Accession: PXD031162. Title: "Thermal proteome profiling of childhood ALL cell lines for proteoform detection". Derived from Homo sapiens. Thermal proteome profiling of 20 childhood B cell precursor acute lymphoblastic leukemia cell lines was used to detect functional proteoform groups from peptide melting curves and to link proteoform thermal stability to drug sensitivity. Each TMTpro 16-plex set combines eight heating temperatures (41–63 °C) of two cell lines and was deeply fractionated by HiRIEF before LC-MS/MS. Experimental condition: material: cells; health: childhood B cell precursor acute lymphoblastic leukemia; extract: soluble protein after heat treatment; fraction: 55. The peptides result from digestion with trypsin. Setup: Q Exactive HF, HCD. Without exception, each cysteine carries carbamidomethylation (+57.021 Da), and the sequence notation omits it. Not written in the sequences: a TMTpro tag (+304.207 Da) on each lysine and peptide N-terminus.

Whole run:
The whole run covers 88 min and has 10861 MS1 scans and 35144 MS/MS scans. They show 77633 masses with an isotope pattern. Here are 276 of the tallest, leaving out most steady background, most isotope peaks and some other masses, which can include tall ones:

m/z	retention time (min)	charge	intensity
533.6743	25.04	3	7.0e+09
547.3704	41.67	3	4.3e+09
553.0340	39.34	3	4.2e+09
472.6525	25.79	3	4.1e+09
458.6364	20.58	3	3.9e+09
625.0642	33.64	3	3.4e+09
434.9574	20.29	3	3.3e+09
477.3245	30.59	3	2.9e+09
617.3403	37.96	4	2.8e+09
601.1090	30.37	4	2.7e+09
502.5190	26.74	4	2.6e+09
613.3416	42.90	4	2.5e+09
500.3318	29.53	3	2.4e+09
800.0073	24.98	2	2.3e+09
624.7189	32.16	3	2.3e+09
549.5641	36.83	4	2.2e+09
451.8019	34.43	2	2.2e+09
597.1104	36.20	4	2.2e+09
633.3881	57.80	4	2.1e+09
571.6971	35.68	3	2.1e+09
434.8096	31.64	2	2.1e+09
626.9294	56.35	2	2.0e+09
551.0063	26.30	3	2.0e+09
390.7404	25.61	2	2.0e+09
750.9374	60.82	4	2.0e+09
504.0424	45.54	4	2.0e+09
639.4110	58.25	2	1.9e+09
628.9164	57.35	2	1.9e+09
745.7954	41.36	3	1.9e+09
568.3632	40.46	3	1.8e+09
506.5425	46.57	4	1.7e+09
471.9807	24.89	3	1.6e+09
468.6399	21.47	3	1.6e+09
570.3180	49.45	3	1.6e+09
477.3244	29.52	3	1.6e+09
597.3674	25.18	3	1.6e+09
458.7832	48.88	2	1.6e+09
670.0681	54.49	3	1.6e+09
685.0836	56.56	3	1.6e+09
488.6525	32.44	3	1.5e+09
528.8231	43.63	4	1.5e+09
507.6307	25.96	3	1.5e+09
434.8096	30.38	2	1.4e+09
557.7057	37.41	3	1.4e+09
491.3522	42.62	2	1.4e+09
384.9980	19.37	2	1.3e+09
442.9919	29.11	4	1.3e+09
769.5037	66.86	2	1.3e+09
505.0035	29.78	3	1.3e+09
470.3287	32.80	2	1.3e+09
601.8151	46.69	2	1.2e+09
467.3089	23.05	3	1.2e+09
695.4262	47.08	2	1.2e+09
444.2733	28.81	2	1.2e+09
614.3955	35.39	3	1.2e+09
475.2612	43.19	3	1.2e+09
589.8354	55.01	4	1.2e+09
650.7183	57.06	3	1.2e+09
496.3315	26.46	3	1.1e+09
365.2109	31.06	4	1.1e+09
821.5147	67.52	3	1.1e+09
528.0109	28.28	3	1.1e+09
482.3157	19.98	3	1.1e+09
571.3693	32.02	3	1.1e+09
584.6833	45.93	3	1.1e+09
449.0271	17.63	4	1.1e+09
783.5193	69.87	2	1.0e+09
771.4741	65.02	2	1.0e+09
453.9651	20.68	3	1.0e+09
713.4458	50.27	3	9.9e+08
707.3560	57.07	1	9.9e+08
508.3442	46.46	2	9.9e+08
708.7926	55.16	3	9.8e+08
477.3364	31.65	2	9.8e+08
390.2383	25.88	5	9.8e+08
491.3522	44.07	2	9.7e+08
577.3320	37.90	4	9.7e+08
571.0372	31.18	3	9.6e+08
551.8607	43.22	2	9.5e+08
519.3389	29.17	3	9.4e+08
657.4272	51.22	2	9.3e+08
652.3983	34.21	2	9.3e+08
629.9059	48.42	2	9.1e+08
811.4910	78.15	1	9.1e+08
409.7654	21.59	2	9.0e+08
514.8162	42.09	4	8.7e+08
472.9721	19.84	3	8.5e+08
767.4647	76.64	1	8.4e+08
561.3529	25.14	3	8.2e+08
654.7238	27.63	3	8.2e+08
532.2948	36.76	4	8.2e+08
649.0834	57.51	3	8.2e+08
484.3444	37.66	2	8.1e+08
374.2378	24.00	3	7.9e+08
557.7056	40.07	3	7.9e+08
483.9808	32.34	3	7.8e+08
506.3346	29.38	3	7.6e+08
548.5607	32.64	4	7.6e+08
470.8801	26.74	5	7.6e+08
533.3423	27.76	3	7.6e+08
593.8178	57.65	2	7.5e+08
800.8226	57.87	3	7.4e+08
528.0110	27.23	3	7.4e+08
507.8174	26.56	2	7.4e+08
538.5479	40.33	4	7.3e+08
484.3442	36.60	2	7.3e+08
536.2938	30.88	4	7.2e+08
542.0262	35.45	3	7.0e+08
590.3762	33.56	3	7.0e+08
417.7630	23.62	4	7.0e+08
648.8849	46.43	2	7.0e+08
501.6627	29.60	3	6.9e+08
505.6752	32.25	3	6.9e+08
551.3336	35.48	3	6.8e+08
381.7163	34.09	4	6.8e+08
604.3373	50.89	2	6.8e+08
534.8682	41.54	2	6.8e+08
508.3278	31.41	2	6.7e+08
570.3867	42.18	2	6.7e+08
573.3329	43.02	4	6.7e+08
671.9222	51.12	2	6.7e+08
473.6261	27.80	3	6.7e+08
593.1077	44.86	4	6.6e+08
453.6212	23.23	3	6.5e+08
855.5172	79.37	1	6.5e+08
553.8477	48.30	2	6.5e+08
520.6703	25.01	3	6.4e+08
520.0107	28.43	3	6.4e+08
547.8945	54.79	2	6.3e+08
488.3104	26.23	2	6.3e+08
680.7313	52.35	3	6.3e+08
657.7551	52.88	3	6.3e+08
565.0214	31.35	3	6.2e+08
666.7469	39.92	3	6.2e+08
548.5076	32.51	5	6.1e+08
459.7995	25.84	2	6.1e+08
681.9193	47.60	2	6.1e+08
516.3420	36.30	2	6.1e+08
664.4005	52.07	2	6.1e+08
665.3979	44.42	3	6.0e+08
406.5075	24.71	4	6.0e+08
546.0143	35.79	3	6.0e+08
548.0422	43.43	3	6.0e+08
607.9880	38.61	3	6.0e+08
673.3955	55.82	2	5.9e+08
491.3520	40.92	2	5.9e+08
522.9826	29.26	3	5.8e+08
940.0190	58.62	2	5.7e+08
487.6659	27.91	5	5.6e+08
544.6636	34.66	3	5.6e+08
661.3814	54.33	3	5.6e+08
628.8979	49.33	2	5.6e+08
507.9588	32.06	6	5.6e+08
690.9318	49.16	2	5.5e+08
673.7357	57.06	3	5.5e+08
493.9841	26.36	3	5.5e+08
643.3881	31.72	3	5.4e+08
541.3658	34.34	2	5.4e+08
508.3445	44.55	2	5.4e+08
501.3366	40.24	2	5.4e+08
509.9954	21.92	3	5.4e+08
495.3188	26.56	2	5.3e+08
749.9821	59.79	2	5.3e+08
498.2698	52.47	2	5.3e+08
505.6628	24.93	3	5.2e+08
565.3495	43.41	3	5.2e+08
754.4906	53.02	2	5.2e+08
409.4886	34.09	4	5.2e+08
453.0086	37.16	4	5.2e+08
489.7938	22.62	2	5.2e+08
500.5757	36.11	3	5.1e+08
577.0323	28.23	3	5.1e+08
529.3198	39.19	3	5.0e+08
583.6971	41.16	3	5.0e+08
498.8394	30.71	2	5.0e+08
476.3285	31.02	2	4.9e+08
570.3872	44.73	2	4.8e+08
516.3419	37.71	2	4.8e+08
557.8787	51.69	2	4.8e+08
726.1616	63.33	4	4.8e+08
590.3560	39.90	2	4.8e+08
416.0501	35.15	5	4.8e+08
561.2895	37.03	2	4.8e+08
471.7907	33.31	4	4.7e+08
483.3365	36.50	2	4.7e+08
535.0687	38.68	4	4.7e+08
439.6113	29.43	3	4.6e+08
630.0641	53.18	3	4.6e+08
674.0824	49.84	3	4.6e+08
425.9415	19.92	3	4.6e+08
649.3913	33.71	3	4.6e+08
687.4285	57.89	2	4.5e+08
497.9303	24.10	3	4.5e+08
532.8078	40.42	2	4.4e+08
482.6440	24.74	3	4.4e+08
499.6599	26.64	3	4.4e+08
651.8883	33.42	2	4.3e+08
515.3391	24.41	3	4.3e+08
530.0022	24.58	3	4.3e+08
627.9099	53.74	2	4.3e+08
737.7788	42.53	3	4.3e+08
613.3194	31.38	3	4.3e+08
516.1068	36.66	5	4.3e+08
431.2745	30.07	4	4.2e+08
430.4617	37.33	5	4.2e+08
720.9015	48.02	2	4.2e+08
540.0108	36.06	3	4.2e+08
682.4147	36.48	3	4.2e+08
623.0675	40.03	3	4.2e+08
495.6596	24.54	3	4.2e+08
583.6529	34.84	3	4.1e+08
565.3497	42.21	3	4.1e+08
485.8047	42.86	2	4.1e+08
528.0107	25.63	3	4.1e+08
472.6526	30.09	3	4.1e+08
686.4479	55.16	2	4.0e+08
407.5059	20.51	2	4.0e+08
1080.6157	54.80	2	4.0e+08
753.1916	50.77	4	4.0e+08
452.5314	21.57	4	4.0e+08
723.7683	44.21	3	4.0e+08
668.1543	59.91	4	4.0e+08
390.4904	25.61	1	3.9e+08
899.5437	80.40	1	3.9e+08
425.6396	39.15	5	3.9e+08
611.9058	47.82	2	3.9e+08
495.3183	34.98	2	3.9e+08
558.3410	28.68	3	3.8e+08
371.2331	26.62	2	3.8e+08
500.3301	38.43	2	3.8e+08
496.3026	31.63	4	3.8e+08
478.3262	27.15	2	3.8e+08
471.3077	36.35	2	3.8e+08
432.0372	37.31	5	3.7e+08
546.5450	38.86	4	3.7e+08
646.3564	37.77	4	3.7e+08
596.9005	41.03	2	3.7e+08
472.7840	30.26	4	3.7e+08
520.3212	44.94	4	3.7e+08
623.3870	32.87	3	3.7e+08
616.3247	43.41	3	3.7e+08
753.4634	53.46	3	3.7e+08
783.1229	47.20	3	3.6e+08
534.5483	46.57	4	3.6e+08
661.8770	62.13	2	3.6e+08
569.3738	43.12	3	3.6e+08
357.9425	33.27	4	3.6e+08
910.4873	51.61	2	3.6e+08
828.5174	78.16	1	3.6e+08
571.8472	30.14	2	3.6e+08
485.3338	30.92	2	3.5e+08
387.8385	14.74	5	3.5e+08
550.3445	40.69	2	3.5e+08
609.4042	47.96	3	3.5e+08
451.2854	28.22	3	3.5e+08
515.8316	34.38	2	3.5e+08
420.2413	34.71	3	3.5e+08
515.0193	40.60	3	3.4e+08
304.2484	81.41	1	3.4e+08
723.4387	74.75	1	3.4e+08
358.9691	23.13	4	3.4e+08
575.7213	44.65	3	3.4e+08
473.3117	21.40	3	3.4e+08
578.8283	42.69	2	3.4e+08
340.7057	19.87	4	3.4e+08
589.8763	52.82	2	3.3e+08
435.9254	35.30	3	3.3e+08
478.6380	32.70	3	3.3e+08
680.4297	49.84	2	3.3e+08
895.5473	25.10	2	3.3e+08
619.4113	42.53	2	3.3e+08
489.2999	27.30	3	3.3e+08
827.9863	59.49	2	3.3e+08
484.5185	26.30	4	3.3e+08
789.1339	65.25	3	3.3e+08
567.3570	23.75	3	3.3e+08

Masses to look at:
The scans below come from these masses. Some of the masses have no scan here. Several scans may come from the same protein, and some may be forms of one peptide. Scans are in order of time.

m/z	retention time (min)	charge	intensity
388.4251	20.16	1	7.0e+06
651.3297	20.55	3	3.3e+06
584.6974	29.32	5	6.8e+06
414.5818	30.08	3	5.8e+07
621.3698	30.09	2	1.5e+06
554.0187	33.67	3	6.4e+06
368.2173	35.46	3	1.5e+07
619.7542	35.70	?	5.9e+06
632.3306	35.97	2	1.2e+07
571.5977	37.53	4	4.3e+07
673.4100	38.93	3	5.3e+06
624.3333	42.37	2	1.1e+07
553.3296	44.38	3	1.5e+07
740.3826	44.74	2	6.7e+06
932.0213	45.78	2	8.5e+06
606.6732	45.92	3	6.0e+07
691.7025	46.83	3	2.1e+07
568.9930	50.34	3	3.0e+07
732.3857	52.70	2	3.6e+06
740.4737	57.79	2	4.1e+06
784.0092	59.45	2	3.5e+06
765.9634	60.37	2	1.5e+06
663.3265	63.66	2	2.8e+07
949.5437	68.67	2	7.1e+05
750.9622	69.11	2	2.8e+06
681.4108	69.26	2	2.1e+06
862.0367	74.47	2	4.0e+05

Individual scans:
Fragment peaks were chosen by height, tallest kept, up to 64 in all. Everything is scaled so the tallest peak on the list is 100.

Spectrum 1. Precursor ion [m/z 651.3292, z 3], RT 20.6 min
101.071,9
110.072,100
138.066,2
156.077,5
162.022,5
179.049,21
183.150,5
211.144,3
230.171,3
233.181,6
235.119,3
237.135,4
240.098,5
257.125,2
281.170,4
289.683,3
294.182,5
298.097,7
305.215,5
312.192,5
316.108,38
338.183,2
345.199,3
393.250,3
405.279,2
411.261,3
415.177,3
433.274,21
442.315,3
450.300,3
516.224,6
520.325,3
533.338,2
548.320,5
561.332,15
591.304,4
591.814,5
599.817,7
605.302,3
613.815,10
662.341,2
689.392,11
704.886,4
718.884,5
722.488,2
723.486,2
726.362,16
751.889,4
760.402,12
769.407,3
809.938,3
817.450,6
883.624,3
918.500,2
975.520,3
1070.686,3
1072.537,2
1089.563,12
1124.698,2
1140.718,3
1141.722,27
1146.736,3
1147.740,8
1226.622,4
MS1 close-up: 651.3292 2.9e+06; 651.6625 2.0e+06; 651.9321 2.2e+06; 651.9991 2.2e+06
Top candidate: QQQQTGNHPITVHC, high, 99%
Assigned peaks:
y1 +C: 179.05
y2 +H: 316.11
y3 +V: 415.18
y4 +T: 516.22
y6 +PI: 726.36
b1 +Q: 433.27
b2 +Q: 561.33
b3 +Q: 689.39
b4 +Q: 817.45
b5 +T: 918.50
b6 +G: 975.52
b7 +N: 1089.56
b8 +H: 1226.62
b8++: 613.82
b9++ +P: 662.34
b10++ +I: 718.88
b11++ +T: 769.41
y2-H2O: 298.10
b7-NH3: 1072.54
b8-NH3++: 605.30
b11-H2O++: 760.40
b12-H2O++: 809.94
a1: 405.28
a2: 533.34
internal PI-CO: 183.15
internal PI: 211.14
internal HP: 235.12
internal VH: 237.14
internal QQ: 257.13
internal PIT-H2O: 294.18
internal PIT: 312.19
internal TVH: 338.18
internal PITV: 411.26
internal PITVH: 548.32
imm. Q: 101.07
imm. H: 110.07
cleaved tag: 305.22

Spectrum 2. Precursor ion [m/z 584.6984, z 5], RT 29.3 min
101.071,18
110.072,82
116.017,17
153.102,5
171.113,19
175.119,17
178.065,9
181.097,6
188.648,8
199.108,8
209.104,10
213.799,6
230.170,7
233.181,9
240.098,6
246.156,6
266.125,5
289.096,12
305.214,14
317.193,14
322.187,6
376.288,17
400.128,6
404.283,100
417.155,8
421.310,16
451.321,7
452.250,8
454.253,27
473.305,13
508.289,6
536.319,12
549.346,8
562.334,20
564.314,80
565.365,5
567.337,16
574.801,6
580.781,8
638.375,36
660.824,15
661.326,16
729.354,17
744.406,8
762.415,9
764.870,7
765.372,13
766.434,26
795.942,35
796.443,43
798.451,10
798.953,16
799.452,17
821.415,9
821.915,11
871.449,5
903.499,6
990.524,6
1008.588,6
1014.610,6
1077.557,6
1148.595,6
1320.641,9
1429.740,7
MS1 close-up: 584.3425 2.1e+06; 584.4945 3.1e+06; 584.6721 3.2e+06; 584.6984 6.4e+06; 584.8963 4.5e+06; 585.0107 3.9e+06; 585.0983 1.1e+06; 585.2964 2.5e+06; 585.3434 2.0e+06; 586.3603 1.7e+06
Top candidate: VCPTCQQVLAHGDASSHQALHAAR with an M+1 precursor, high, 98%
Assigned peaks:
y1 +R: 175.12
y2 +A: 246.16
y3 +A: 317.19
y4 +H: 454.25
y5 +L: 567.34
y6 +A: 638.38
y7 +Q: 766.43
y8 +H: 903.50
y8++: 452.25
y9 +S: 990.52
y10 +S: 1077.56
y11 +A: 1148.60
y11++: 574.80
y13 +GD: 1320.64
y13++: 660.82
y14++ +H: 729.35
y15++ +A: 764.87
y16++ +L: 821.42
b1 +V: 404.28
b2 +C: 564.31
b4 +PT: 762.42
b4-H2O: 744.41
a1: 376.29
a2: 536.32
internal PT-CO: 171.11
internal PT-H2O: 181.10
internal PT: 199.11
internal AH: 209.10
internal HQ: 266.13
internal CQ: 289.10
internal LAH: 322.19
internal CQQ: 417.16
imm. Q: 101.07
imm. H: 110.07
cleaved tag: 305.21
y13++ isotope: 661.33
y15++ isotope: 765.37
y16++ isotope: 821.92

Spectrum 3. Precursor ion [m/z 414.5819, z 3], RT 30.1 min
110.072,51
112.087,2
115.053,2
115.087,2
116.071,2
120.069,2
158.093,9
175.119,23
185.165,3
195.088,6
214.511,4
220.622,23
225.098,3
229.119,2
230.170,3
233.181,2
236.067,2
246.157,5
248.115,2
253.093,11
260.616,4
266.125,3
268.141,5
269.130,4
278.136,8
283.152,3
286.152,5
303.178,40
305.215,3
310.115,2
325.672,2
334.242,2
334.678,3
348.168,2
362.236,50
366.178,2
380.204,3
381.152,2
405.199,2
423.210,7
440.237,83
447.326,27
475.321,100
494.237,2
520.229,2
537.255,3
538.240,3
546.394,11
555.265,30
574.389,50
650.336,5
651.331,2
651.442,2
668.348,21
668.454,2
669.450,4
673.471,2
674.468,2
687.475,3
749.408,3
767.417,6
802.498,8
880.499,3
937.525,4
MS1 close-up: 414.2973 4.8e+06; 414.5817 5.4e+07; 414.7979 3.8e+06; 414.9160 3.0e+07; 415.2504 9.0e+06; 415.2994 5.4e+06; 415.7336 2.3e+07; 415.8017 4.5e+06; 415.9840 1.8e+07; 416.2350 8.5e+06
Top candidate: GLVLDHGAR, high, 99%
Assigned peaks:
y1 +R: 175.12
y2 +A: 246.16
y3 +G: 303.18
y4 +H: 440.24
y4++: 220.62
y5 +D: 555.27
y5++: 278.14
y6 +L: 668.35
y6++: 334.68
y7 +V: 767.42
y8 +L: 880.50
b1 +G: 362.24
b2 +L: 475.32
b3 +V: 574.39
b4 +L: 687.48
b5 +D: 802.50
y1-NH3: 158.09
y3-NH3: 286.15
y4-NH3: 423.21
y5-H2O: 537.26
y5-NH3: 538.24
y5-H2O++: 269.13
y6-H2O: 650.34
y6-H2O++: 325.67
y7-H2O: 749.41
a1: 334.24
a2: 447.33
a3: 546.39
internal HG: 195.09
internal DH-CO: 225.10
internal LD: 229.12
internal DH: 253.09
internal HGA: 266.13
internal DHG: 310.12
internal LDH: 366.18
internal DHGA: 381.15
imm. H: 110.07
imm. R-NH3: 112.09
cleaved tag: 305.22

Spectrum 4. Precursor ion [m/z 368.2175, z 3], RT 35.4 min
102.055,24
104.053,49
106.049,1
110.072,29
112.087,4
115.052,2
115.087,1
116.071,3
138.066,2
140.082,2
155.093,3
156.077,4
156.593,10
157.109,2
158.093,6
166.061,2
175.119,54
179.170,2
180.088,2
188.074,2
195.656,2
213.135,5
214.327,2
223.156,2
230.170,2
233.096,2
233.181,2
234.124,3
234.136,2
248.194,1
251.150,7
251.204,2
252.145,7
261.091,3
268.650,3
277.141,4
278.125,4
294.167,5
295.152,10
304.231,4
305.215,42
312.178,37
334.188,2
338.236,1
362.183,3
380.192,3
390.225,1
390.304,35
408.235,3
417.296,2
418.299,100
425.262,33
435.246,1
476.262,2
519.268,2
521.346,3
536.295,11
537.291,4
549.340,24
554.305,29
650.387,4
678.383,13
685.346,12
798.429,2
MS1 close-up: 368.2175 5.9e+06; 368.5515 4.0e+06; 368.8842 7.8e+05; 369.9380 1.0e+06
Top candidate: unknown

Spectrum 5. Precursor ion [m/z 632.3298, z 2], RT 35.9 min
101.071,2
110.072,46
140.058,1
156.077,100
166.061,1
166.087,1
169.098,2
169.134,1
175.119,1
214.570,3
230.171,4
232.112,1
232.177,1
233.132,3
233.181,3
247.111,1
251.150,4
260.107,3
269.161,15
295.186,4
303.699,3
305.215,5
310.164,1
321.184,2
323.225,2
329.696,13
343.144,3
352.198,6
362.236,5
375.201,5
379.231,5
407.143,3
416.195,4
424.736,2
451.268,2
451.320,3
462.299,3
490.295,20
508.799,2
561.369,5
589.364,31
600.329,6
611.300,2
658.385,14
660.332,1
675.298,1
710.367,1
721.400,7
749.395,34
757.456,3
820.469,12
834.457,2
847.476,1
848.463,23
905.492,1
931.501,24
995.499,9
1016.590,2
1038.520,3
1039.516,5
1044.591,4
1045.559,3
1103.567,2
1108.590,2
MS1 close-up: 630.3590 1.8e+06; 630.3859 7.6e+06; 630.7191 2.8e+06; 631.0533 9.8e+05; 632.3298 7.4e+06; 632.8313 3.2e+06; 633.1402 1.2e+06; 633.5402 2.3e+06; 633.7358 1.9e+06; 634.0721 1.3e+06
Top candidate: GQVCVM(+15.99)IH, high, 99%
Assigned peaks:
y1 +H: 156.08
y2 +I: 269.16
y3 +M(+15.99): 416.20
y5 +CV: 675.30
b1 +G: 362.24
b2 +Q: 490.30
b3 +V: 589.36
b4 +C: 749.40
b5 +V: 848.46
b6 +M(+15.99): 995.50
b7 +I: 1108.59
y2-H2O: 251.15
y3-CH4SO: 352.20
y4-CH4SO: 451.27
y5-CH4SO: 611.30
y6-CH4SO: 710.37
b6-CH4SO: 931.50
b7-CH4SO: 1044.59
a2: 462.30
a3: 561.37
a4: 721.40
a5: 820.47
p-CH4SO++: 600.33
internal VC-CO: 232.11
internal VM(+15.99): 247.11
internal VC: 260.11
internal CVM(+15.99): 407.14
imm. Q: 101.07
imm. H: 110.07
cleaved tag: 305.22

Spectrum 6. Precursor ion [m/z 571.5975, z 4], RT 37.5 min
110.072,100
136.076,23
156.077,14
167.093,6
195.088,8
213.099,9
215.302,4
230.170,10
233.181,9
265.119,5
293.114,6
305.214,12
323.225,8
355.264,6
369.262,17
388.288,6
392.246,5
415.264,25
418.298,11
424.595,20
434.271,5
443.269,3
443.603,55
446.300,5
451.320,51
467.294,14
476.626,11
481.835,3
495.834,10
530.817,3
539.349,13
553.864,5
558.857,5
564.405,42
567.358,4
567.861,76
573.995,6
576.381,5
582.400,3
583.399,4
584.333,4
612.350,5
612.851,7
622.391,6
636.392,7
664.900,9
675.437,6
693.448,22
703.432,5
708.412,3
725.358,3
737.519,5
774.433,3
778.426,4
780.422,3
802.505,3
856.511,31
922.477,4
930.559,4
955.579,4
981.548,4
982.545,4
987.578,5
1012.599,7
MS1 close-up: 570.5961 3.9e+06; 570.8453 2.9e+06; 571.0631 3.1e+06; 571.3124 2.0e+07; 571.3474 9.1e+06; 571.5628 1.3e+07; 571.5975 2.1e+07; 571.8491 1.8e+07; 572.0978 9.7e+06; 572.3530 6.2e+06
Top candidate: KPGVSGHGVYELK, high, 99%
Assigned peaks:
y1 +K: 451.32
y2 +L: 564.41
y3 +E: 693.45
y4 +Y: 856.51
y5 +V: 955.58
y6 +G: 1012.60
b1 +K: 737.52
b1++: 369.26
b3++ +PG: 446.30
b4++ +V: 495.83
b5++ +S: 539.35
b6++ +G: 567.86
b7++ +H: 636.39
b7+++: 424.60
b8++ +G: 664.90
b8+++: 443.60
b9+++ +V: 476.63
b11+++ +YE: 574.00
y3-H2O: 675.44
b6-H2O++: 558.86
internal GH-CO: 167.09
internal GH: 195.09
internal YE-CO: 265.12
internal YE: 293.11
imm. H: 110.07
imm. Y: 136.08
cleaved tag: 305.21

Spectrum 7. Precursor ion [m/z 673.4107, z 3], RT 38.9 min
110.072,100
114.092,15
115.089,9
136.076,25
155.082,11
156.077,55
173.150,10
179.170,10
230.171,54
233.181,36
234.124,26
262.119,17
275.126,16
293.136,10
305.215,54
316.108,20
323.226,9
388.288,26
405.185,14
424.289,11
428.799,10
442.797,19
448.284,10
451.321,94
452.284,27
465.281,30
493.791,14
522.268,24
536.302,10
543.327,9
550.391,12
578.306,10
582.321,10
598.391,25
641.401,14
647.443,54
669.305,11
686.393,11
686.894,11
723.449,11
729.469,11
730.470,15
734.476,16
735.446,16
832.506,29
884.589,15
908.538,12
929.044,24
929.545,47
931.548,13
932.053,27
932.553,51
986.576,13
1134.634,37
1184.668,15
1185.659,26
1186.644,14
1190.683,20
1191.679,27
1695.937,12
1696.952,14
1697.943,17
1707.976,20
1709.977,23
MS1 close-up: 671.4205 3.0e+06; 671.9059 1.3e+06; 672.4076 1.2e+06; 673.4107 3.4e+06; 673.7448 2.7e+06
Top candidate: FKPESSSPVK, high, 99%
Assigned peaks:
y1 +K: 451.32
y2 +V: 550.39
y3 +P: 647.44
y4 +S: 734.48
y6 +SS: 908.54
y8 +PE: 1134.63
b1 +F: 452.28
b2 +K: 884.59
b2++: 442.80
b7++: 686.39
a1: 424.29
cleaved tag: 305.22
b7++ isotope: 686.89

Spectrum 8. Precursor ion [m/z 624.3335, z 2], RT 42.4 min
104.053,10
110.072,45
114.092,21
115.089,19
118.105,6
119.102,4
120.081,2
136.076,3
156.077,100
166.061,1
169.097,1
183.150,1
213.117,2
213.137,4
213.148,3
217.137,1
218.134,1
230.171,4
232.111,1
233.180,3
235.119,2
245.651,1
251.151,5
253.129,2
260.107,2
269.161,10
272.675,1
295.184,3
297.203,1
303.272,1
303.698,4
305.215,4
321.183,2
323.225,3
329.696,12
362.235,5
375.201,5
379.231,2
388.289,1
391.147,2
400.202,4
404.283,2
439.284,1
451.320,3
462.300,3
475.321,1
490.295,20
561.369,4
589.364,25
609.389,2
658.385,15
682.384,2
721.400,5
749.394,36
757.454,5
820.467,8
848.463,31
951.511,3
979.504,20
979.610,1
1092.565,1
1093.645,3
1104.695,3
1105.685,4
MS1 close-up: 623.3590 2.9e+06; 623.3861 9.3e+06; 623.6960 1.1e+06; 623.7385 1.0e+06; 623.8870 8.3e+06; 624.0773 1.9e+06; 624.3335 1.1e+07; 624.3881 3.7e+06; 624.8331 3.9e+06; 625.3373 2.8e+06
Compared with scan 5, the neutral mass is about 15.99 Da lighter. Recurring here: that scan's b1, b2, b3, b4, b5, y1 and y2. Moved by the same mass: scan 5's b6 to 979.50, y3 to 400.20.
Top candidate: GQVCVMIH, high, 99%
Assigned peaks:
y1 +H: 156.08
y2 +I: 269.16
y3 +M: 400.20
b1 +G: 362.24
b2 +Q: 490.30
b3 +V: 589.36
b4 +C: 749.39
b5 +V: 848.46
b6 +M: 979.50
y2-H2O: 251.15
a2: 462.30
a3: 561.37
a4: 721.40
a5: 820.47
a6: 951.51
internal VC-CO: 232.11
internal VC: 260.11
internal CVM: 391.15
imm. M: 104.05
imm. H: 110.07
cleaved tag: 305.22

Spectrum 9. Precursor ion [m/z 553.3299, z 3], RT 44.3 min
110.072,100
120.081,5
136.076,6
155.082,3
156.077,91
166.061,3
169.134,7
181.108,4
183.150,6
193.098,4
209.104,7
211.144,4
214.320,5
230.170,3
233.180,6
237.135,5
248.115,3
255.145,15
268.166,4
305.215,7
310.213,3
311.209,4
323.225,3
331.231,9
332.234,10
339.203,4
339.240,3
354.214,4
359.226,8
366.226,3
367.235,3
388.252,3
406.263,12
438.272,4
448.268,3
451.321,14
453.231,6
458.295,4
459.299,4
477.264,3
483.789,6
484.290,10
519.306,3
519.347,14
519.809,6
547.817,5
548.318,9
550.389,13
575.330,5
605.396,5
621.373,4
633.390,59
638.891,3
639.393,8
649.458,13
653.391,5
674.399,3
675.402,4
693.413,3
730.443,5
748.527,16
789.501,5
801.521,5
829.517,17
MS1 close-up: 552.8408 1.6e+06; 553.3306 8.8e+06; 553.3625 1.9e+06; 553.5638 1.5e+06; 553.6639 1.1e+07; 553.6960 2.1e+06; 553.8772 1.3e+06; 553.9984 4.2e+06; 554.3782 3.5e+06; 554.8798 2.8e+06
Top candidate: TLNPVHAGPIVVH, high, 99%
Assigned peaks:
y1 +H: 156.08
y2 +V: 255.15
y3 +V: 354.21
y6 +GPI: 621.37
b1 +T: 406.26
b2 +L: 519.35
b3 +N: 633.39
b4 +P: 730.44
b5 +V: 829.52
b6++ +H: 483.79
b7++ +A: 519.31
b8++ +G: 547.82
y2-H2O: 237.14
b11-H2O++: 693.41
a3: 605.40
a5: 801.52
internal GP: 155.08
internal HA-CO: 181.11
internal PI-CO: 183.15
internal HA: 209.10
internal PI: 211.14
internal GPI: 268.17
internal PIV: 310.21
internal AGPI: 339.20
internal GPIV: 367.24
imm. H: 110.07
cleaved tag: 305.22

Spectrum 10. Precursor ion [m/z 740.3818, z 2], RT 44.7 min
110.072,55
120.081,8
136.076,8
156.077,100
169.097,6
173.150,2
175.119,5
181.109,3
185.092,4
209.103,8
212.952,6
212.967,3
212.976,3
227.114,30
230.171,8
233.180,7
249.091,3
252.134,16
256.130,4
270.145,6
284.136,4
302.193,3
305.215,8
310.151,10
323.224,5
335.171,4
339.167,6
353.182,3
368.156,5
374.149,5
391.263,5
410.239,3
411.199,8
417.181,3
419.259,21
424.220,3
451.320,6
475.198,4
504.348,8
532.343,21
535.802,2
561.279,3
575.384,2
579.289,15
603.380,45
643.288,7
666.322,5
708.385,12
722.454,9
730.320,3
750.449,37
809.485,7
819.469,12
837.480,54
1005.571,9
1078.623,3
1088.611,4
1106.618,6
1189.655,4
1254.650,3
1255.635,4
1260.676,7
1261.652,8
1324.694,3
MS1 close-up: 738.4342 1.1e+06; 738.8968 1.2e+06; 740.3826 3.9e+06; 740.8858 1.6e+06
Top candidate: NLAFSPATM(+15.99)AH, high, 99%
Assigned peaks:
y1 +H: 156.08
y2 +A: 227.11
y3 +M(+15.99): 374.15
y4 +T: 475.20
y6 +PA: 643.29
y7 +S: 730.32
b1 +N: 419.26
b2 +L: 532.34
b3 +A: 603.38
b4 +F: 750.45
b5 +S: 837.48
b7 +PA: 1005.57
b8 +T: 1106.62
b10 +M(+15.99)A: 1324.69
y2-H2O: 209.10
y3-CH4SO: 310.15
y4-CH4SO: 411.20
y6-CH4SO: 579.29
y7-CH4SO: 666.32
b5-H2O: 819.47
b8-H2O: 1088.61
b9-CH4SO: 1189.66
a1: 391.26
a2: 504.35
a3: 575.38
a4: 722.45
a5: 809.49
a8: 1078.62
p-CH4SO++: 708.39
internal PA: 169.10
internal SP: 185.09
internal TM(+15.99): 249.09
internal PAT-H2O: 252.13
internal SPA: 256.13
internal PAT: 270.15
internal PATM(+15.99): 417.18
imm. H: 110.07
imm. F: 120.08
cleaved tag: 305.22

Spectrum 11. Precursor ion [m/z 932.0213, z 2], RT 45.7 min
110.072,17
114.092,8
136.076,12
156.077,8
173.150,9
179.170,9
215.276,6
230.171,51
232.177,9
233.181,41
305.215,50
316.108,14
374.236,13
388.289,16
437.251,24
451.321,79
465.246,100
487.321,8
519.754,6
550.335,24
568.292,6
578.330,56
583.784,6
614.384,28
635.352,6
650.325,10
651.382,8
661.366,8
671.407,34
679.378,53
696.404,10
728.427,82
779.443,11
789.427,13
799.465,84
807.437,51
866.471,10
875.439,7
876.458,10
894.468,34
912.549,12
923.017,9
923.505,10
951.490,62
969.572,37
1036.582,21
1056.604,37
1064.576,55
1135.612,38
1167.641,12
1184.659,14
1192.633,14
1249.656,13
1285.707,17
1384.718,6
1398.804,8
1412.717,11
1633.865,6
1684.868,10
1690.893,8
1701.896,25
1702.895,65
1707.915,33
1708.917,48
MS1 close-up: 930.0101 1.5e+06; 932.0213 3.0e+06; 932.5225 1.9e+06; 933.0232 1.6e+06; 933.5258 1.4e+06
Top candidate: CLTQSGIAGGYK, high, 99%
Assigned peaks:
y1 +K: 451.32
y2 +Y: 614.38
y3 +G: 671.41
y4 +G: 728.43
y5 +A: 799.47
y6 +I: 912.55
y7 +G: 969.57
y8 +S: 1056.60
y9 +Q: 1184.66
y10 +T: 1285.71
y11 +L: 1398.80
b1 +C: 465.25
b2 +L: 578.33
b3 +T: 679.38
b4 +Q: 807.44
b5 +S: 894.47
b6 +G: 951.49
b7 +I: 1064.58
b8 +A: 1135.61
b9 +G: 1192.63
b10 +G: 1249.66
b11 +Y: 1412.72
y9-NH3: 1167.64
b3-H2O: 661.37
b4-H2O: 789.43
b5-H2O: 876.46
a1: 437.25
a2: 550.34
a3: 651.38
a4: 779.44
a5: 866.47
a7: 1036.58
a11: 1384.72
p-H2O++: 923.02
p-NH3++: 923.51
imm. Y: 136.08
cleaved tag: 305.22

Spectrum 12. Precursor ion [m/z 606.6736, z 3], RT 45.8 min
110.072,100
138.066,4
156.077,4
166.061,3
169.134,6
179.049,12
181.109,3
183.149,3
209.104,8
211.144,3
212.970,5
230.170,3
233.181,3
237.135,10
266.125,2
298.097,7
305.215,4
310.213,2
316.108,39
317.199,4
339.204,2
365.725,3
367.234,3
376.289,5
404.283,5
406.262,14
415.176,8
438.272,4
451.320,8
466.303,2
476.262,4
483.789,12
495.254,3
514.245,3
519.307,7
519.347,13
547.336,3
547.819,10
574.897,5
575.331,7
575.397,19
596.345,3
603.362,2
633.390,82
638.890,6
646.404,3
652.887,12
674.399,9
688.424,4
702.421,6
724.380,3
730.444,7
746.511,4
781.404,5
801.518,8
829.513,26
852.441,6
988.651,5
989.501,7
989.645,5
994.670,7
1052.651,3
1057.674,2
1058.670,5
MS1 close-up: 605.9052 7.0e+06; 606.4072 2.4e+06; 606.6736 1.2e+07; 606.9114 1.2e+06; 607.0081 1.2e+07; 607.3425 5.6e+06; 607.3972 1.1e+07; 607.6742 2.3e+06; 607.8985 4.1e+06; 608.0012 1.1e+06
Against scan 9, the neutral mass is about 160.03 Da heavier. The peaks in common include scan 9's b1, b2, b3, b4, b5, b6++, b7++ and b8++. Shifted by that mass: that scan's y1 to 316.11 (y2 here), y2 to 415.18 (y3 here), y3 to 514.25 (y4 here), y6 to 781.40 (y7 here).
Top candidate: TLNPVHAGPIVVHC, high, 99%
Assigned peaks:
y1 +C: 179.05
y2 +H: 316.11
y3 +V: 415.18
y4 +V: 514.25
y6 +PI: 724.38
y7 +G: 781.40
y8 +A: 852.44
y9 +H: 989.50
y9++: 495.25
b1 +T: 406.26
b2 +L: 519.35
b3 +N: 633.39
b4 +P: 730.44
b5 +V: 829.51
b6++ +H: 483.79
b7++ +A: 519.31
b8++ +G: 547.82
b9++ +P: 596.35
b10++ +I: 652.89
b11++ +V: 702.42
y2-H2O: 298.10
a5: 801.52
internal HA-CO: 181.11
internal PI-CO: 183.15
internal HA: 209.10
internal PI: 211.14
internal VH: 237.14
internal HAG: 266.13
internal PIV: 310.21
internal AGPI: 339.20
internal GPIV: 367.23
imm. H: 110.07
cleaved tag: 305.22

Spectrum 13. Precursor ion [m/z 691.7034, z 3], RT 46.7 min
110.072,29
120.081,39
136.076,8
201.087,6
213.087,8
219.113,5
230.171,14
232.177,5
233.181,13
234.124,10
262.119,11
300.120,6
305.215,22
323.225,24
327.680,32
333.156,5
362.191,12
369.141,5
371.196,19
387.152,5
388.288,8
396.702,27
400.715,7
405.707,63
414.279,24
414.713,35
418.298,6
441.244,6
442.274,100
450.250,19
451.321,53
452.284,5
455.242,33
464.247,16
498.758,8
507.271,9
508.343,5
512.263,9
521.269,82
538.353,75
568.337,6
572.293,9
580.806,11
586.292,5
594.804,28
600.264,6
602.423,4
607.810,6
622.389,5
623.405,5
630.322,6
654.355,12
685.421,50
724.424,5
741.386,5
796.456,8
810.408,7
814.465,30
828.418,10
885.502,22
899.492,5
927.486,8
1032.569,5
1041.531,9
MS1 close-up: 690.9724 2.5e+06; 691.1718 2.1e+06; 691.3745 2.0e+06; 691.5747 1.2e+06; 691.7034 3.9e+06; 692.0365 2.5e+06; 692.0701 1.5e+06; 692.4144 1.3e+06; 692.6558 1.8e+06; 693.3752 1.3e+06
Top candidate: HPDSSVNFAEFSK, high, 99%
Assigned peaks:
y1 +K: 451.32
y2 +S: 538.35
y3 +F: 685.42
y4 +E: 814.47
y5 +A: 885.50
y6 +F: 1032.57
b1 +H: 442.27
b3 +PD: 654.36
b3++: 327.68
b4 +S: 741.39
b4++: 371.20
b5 +S: 828.42
b5++: 414.71
b6 +V: 927.49
b6++: 464.25
b7 +N: 1041.53
b7++: 521.27
b8++ +F: 594.80
b9++ +A: 630.32
y4-H2O: 796.46
b4-H2O++: 362.19
b5-H2O: 810.41
b5-H2O++: 405.71
b6-H2O++: 455.24
b7-H2O++: 512.26
b8-NH3++: 586.29
a1: 414.28
a6: 899.49
internal AE: 201.09
internal PD: 213.09
internal FA: 219.11
internal NF-CO: 234.12
internal NF: 262.12
internal PDS: 300.12
internal NFA: 333.16
internal PDSS: 387.15
internal PDSSVN: 600.26
imm. H: 110.07
imm. F: 120.08
cleaved tag: 305.22

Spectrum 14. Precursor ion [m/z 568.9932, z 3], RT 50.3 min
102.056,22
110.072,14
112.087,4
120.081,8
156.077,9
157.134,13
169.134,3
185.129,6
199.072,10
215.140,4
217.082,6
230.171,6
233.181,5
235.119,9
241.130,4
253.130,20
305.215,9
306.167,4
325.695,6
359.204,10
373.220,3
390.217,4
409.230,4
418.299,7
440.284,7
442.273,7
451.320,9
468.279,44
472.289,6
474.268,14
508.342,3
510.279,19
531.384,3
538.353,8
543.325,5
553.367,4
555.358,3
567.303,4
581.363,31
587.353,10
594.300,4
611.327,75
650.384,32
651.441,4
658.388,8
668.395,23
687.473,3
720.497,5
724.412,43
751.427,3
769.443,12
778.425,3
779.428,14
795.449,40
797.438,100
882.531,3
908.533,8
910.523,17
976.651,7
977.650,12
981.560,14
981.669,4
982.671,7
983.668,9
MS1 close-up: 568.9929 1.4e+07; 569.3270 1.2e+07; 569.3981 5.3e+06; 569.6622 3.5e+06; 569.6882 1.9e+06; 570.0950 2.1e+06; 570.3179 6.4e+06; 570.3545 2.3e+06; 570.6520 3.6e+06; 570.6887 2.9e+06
Top candidate: YISELAITTRPH, high, 99%
Assigned peaks:
y1 +H: 156.08
y2 +P: 253.13
y3 +R: 409.23
y4 +T: 510.28
y5 +T: 611.33
y5++: 306.17
y6 +I: 724.41
y7 +A: 795.45
y8 +L: 908.53
b1 +Y: 468.28
b2 +I: 581.36
b3 +S: 668.40
b4 +E: 797.44
b5 +L: 910.52
b6 +A: 981.56
y2-H2O: 235.12
y5-NH3: 594.30
y7-NH3: 778.43
b3-H2O: 650.38
b4-H2O: 779.43
a1: 440.28
a2: 553.37
a4: 769.44
a5: 882.53
internal LA-CO: 157.13
internal LA: 185.13
internal SE-H2O: 199.07
internal IT: 215.14
internal SE: 217.08
internal TTR: 359.20
internal ITTR: 472.29
imm. E: 102.06
imm. H: 110.07
imm. R-NH3: 112.09
cleaved tag: 305.22

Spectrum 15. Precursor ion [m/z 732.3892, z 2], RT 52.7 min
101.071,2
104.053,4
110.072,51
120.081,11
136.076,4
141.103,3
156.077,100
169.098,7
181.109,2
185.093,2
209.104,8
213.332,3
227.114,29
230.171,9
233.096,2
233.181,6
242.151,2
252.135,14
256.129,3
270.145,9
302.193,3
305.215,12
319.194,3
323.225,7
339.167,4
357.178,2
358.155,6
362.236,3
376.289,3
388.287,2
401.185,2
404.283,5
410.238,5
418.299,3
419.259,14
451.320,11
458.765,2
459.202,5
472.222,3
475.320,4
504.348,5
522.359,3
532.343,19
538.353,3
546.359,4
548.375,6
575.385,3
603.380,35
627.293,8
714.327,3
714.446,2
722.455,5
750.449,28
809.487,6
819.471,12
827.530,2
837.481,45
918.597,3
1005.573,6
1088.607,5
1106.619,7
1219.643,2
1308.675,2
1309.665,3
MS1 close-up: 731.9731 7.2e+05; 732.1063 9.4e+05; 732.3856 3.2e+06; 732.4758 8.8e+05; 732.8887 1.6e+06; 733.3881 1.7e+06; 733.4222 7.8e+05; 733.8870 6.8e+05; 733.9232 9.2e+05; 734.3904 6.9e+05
Compared with scan 10, the neutral mass is about 15.99 Da lighter. Recurring here: that scan's b2, b3, b4, b5, b7, b8, y1 and y2. Shifted by that mass: that scan's y3 to 358.16, y4 to 459.20, y6 to 627.29, y7 to 714.33.
Top candidate: NLAFSPATMAH, high, 99%
Assigned peaks:
y1 +H: 156.08
y2 +A: 227.11
y3 +M: 358.16
y4 +T: 459.20
y6 +PA: 627.29
y7 +S: 714.33
b1 +N: 419.26
b2 +L: 532.34
b3 +A: 603.38
b4 +F: 750.45
b5 +S: 837.48
b7 +PA: 1005.57
b8 +T: 1106.62
y2-H2O: 209.10
b5-H2O: 819.47
b8-H2O: 1088.61
b9-H2O: 1219.64
a2: 504.35
a3: 575.39
a4: 722.46
a5: 809.49
internal PA-CO: 141.10
internal PA: 169.10
internal SP: 185.09
internal TM: 233.10
internal PAT-H2O: 252.14
internal SPA: 256.13
internal PAT: 270.15
internal SPAT: 357.18
internal PATM: 401.19
internal PATMA: 472.22
imm. M: 104.05
imm. H: 110.07
imm. F: 120.08
cleaved tag: 305.22

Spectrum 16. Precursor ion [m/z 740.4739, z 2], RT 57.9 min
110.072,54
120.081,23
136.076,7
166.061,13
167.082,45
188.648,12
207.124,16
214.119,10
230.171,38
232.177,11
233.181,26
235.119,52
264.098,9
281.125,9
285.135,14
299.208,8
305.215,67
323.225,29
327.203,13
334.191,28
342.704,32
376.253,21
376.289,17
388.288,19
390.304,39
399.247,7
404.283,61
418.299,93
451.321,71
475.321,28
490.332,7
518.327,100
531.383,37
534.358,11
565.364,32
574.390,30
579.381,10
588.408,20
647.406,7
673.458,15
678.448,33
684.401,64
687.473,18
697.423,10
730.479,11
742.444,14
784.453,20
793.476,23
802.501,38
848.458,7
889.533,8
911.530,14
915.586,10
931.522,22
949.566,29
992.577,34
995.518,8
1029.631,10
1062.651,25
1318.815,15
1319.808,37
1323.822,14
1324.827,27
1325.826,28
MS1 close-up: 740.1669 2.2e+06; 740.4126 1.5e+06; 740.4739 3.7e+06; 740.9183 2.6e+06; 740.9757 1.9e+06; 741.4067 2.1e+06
Top candidate: IIGVDINK, high, 99%
Assigned peaks:
y1 +K: 451.32
y2 +N: 565.36
y3 +I: 678.45
y4 +D: 793.48
y6 +GV: 949.57
y7 +I: 1062.65
b1 +I: 418.30
b2 +I: 531.38
b3 +G: 588.41
b4 +V: 687.47
b5 +D: 802.50
b6 +I: 915.59
b7 +N: 1029.63
a1: 390.30
cleaved tag: 305.22

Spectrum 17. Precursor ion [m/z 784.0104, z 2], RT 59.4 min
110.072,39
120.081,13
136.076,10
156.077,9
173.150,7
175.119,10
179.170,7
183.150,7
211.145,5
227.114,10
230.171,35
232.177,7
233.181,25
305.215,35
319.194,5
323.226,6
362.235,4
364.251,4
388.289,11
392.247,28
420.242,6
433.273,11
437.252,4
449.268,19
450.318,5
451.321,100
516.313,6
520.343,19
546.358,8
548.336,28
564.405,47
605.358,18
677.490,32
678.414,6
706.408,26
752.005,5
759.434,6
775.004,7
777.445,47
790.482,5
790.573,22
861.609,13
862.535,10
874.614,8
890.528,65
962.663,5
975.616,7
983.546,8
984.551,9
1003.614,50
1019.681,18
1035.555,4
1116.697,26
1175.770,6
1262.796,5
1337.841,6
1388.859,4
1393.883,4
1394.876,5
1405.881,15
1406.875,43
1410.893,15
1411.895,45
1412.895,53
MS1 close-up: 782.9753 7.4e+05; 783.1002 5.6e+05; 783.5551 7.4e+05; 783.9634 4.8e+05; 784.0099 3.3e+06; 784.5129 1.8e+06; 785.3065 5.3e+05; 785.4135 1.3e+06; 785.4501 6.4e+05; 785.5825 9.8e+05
Top candidate: SGVGTALLLK, high, 99%
Assigned peaks:
y1 +K: 451.32
y2 +L: 564.41
y3 +L: 677.49
y4 +L: 790.57
y5 +A: 861.61
y6 +T: 962.66
y7 +G: 1019.68
y9 +GV: 1175.77
b1 +S: 392.25
b2 +G: 449.27
b3 +V: 548.34
b4 +G: 605.36
b5 +T: 706.41
b6 +A: 777.45
b7 +L: 890.53
b8 +L: 1003.61
b9 +L: 1116.70
b6-H2O: 759.43
a1: 364.25
a3: 520.34
a5: 678.41
a7: 862.54
a8: 975.62
p-H2O++: 775.00
cleaved tag: 305.22

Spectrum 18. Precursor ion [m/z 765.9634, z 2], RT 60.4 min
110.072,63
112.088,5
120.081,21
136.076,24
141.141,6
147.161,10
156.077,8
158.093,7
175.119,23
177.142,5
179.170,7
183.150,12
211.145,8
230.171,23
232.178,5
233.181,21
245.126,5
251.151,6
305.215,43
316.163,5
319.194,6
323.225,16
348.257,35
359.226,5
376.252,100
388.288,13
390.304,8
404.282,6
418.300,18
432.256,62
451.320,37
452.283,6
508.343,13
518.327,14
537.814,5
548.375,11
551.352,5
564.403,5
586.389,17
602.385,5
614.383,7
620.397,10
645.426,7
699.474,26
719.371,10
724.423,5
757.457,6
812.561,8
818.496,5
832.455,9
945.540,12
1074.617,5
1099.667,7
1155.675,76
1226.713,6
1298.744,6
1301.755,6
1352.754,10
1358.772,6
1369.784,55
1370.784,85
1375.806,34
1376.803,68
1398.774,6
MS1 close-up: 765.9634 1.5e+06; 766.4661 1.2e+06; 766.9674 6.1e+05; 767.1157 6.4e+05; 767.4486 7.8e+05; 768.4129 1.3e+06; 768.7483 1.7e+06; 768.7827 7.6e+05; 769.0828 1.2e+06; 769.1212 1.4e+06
Top candidate: APILIATDVASR, high, 99%
Assigned peaks:
y1 +R: 175.12
y4 +VAS: 432.26
y7 +ATD: 719.37
y8 +I: 832.46
y9 +L: 945.54
y11 +PI: 1155.68
b1 +A: 376.25
b3 +PI: 586.39
b4 +L: 699.47
b5 +I: 812.56
b8 +ATD: 1099.67
y1-NH3: 158.09
y2-NH3: 245.13
y3-NH3: 316.16
a1: 348.26
p-NH3++: 757.46
imm. R-NH3: 112.09
cleaved tag: 305.22

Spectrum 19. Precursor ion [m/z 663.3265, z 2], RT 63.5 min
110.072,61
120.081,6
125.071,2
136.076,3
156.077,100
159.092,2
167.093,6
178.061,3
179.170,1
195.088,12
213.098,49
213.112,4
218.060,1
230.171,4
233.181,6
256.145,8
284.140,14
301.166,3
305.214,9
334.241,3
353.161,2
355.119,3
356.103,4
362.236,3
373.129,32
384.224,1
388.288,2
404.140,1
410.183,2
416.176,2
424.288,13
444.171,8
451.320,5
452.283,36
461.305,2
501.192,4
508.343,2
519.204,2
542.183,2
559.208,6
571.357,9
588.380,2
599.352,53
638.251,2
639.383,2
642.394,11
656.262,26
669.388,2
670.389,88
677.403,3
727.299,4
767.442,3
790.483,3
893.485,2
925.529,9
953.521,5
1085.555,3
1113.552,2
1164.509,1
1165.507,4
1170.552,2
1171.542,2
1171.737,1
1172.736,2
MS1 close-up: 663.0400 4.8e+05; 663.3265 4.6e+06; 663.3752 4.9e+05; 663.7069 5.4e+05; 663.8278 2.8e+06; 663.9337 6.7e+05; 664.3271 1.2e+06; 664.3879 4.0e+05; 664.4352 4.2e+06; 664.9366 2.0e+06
Top candidate: FFAPWCGH, high, 99%
Assigned peaks:
y1 +H: 156.08
y2 +G: 213.10
y3 +C: 373.13
y4 +W: 559.21
y5 +P: 656.26
y6 +A: 727.30
b1 +F: 452.28
b2 +F: 599.35
b3 +A: 670.39
b4 +P: 767.44
b5 +W: 953.52
b6 +C: 1113.55
y2-H2O: 195.09
y3-H2O: 355.12
a1: 424.29
a2: 571.36
a3: 642.39
a5: 925.53
a6: 1085.56
internal CG: 218.06
internal PW-CO: 256.15
internal PW: 284.14
internal WCG: 404.14
internal PWC: 444.17
internal PWCG: 501.19
imm. H: 110.07
imm. F: 120.08
imm. W: 159.09
cleaved tag: 305.21

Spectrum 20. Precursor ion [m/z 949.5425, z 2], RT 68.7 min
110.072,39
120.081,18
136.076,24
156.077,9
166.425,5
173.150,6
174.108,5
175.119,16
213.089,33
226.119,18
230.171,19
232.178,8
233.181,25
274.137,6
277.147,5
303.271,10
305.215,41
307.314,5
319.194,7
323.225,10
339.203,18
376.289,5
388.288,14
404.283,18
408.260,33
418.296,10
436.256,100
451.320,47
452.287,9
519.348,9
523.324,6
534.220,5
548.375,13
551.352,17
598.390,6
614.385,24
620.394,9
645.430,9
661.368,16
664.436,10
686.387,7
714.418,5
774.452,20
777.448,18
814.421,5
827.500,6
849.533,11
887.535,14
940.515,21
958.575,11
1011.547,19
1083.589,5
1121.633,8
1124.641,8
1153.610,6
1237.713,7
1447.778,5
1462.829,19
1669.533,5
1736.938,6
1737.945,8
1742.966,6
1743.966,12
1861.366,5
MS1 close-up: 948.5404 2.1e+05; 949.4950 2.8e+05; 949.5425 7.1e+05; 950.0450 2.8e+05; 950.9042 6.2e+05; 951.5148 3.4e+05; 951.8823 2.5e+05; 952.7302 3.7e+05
Top candidate: MPQLLAYYYK, high, 99%
Assigned peaks:
y1 +K: 451.32
y2 +Y: 614.39
y3 +Y: 777.45
y4 +Y: 940.52
y5 +A: 1011.55
y6 +L: 1124.64
y7 +L: 1237.71
y9 +PQ: 1462.83
b1 +M: 436.26
b3 +PQ: 661.37
b4 +L: 774.45
b5 +L: 887.54
b6 +A: 958.58
b7 +Y: 1121.63
a1: 408.26
internal PQ: 226.12
internal PQL: 339.20
internal PQLL: 452.29
internal PQLLA: 523.32
internal PQLLAY: 686.39
imm. Y: 136.08
cleaved tag: 305.22

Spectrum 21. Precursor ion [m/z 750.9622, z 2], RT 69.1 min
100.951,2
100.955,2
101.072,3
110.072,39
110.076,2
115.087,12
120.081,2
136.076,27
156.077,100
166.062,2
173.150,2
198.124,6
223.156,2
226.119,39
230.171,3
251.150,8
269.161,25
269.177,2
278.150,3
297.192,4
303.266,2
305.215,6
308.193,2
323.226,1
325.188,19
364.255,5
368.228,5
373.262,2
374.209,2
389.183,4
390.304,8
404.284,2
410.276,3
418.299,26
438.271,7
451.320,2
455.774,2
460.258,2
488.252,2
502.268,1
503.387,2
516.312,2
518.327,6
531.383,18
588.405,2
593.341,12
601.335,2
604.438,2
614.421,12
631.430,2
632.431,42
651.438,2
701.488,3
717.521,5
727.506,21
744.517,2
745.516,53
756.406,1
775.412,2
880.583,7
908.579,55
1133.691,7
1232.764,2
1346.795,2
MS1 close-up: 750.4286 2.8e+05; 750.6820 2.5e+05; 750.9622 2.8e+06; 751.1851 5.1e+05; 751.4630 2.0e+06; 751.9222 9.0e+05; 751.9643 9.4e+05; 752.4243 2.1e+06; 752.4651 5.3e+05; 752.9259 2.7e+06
Top candidate: ILTIYPQVLH, high, 99%
Assigned peaks:
y1 +H: 156.08
y2 +L: 269.16
y3 +V: 368.23
y5 +PQ: 593.34
y6 +Y: 756.41
b1 +I: 418.30
b2 +L: 531.38
b3 +T: 632.43
b4 +I: 745.52
b5 +Y: 908.58
b7 +PQ: 1133.69
b8 +V: 1232.76
y2-H2O: 251.15
b3-H2O: 614.42
b4-H2O: 727.51
a1: 390.30
a2: 503.39
a3: 604.44
a4: 717.52
a5: 880.58
internal PQ-CO: 198.12
internal PQ: 226.12
internal PQV: 325.19
internal IYP: 374.21
internal YPQ: 389.18
internal PQVL: 438.27
internal YPQV: 488.25
internal IYPQ: 502.27
imm. Q: 101.07
imm. H: 110.07
imm. Y: 136.08
cleaved tag: 305.22

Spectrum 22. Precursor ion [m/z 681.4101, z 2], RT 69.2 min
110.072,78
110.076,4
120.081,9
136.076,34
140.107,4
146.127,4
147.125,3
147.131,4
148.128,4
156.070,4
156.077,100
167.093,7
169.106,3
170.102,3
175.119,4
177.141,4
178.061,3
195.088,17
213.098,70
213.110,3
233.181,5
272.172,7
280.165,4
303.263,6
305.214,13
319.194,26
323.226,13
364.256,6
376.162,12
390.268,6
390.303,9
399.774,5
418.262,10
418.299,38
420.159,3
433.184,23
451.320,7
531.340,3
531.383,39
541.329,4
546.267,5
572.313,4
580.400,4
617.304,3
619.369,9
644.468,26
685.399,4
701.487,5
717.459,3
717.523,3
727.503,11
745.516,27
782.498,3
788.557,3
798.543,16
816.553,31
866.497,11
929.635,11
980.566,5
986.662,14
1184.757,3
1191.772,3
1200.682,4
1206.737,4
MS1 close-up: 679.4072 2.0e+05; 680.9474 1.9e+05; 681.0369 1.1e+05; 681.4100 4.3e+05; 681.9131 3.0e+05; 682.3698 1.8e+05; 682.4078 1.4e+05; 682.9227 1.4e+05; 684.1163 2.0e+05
Top candidate: LLLTAIGYGH, high, 99%
Assigned peaks:
y1 +H: 156.08
y2 +G: 213.10
y3 +Y: 376.16
y4 +G: 433.18
y5 +I: 546.27
y6 +A: 617.30
b1 +L: 418.30
b2 +L: 531.38
b3 +L: 644.47
b4 +T: 745.52
b5 +A: 816.55
b6 +I: 929.64
b7 +G: 986.66
b9 +YG: 1206.74
y2-H2O: 195.09
b4-H2O: 727.50
b5-H2O: 798.54
a1: 390.30
a4: 717.52
a5: 788.56
imm. H: 110.07
imm. Y: 136.08
cleaved tag: 305.21

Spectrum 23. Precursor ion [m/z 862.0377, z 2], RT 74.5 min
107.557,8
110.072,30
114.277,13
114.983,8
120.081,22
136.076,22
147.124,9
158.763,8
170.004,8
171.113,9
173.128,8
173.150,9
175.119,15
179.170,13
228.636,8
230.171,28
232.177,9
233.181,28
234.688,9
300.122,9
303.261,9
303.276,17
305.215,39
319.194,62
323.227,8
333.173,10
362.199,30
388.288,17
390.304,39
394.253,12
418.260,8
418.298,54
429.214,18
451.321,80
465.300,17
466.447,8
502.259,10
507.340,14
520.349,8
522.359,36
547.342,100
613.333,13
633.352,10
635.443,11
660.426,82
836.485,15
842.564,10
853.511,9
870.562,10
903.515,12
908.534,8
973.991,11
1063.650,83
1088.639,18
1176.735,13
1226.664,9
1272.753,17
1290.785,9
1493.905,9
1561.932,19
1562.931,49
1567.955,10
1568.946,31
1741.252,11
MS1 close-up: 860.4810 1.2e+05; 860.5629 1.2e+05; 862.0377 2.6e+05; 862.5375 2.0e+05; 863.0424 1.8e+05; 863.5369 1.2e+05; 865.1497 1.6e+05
Top candidate: LELPLW(+31.99)LAK, fairly high, 90%
Assigned peaks:
y1 +K: 451.32
y2 +A: 522.36
y3 +L: 635.44
y4 +W(+31.99): 853.51
y6 +PL: 1063.65
y7 +L: 1176.74
b1 +L: 418.30
b2 +E: 547.34
b3 +L: 660.43
b5 +PL: 870.56
b6 +W(+31.99): 1088.64
b8 +LA: 1272.75
y4-NH3: 836.49
a1: 390.30
a5: 842.56
internal PLW(+31.99): 429.21
internal PLW(+31.99)LA: 613.33
cleaved tag: 305.22

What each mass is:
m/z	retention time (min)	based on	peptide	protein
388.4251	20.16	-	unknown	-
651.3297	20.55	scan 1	QQQQTGNHPITVHC	PTPRE
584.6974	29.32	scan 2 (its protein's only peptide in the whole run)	VCPTCQQVLAHGDASSHQALHAAR with an M+1 precursor	ZNF598 (rests on one peptide)
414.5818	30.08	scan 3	GLVLDHGAR	CCT6A (or a close relative)
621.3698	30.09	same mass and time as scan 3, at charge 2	GLVLDHGAR	CCT6A (or a close relative)
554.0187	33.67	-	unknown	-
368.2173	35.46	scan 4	unknown	-
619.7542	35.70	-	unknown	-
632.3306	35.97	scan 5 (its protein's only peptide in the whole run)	GQVCVM(+15.99)IH	RTCB (rests on one peptide)
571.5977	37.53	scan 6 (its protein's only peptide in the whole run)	KPGVSGHGVYELK	UBR1 (rests on one peptide)
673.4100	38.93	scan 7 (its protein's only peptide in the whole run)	FKPESSSPVK	MAGI3 (rests on one peptide)
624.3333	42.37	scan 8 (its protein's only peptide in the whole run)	GQVCVMIH	RTCB (rests on one peptide)
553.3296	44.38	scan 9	TLNPVHAGPIVVH	PTPRE
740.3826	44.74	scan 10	NLAFSPATM(+15.99)AH	RNF213
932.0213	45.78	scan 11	CLTQSGIAGGYK	SRI
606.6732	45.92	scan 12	TLNPVHAGPIVVHC	PTPRE
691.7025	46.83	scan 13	HPDSSVNFAEFSK	HMGB2
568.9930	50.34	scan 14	YISELAITTRPH	USP9X
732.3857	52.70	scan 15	NLAFSPATMAH	RNF213
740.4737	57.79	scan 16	IIGVDINK	ADH5
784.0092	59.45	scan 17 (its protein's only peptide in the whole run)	SGVGTALLLK	TFRC (rests on one peptide)
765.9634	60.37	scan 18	APILIATDVASR	DDX17 (or a close relative)
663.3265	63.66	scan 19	FFAPWCGH	PDIA3 (or a close relative)
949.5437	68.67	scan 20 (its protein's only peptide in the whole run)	MPQLLAYYYK	COG7 (rests on one peptide)
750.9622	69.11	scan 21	ILTIYPQVLH	RNF213
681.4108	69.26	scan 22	LLLTAIGYGH	USP9X (or a close relative)
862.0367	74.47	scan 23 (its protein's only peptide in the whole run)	LELPLW(+31.99)LAK	GINS3 (rests on one peptide)

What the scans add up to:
- Scans 1, 9 and 12: 3 peptides of Receptor-type tyrosine-protein phosphatase epsilon (PTPRE, P23469). These scans cover residues 322-335 and 617-630 of its 700 residues.
- Scans 10, 15 and 21: 2 peptides of E3 ubiquitin-protein ligase RNF213 (RNF213, Q63HN8). These scans cover residues 3831-3840 and 4467-4477 of its 5207 residues.
- Scans 14 and 22: 2 peptides of Ubiquitin carboxyl-terminal hydrolase 9X (USP9X, Q93008). These scans cover residues 1157-1166 and 1968-1979 of its 2554 residues. 1 of the peptides could also come from a close relative.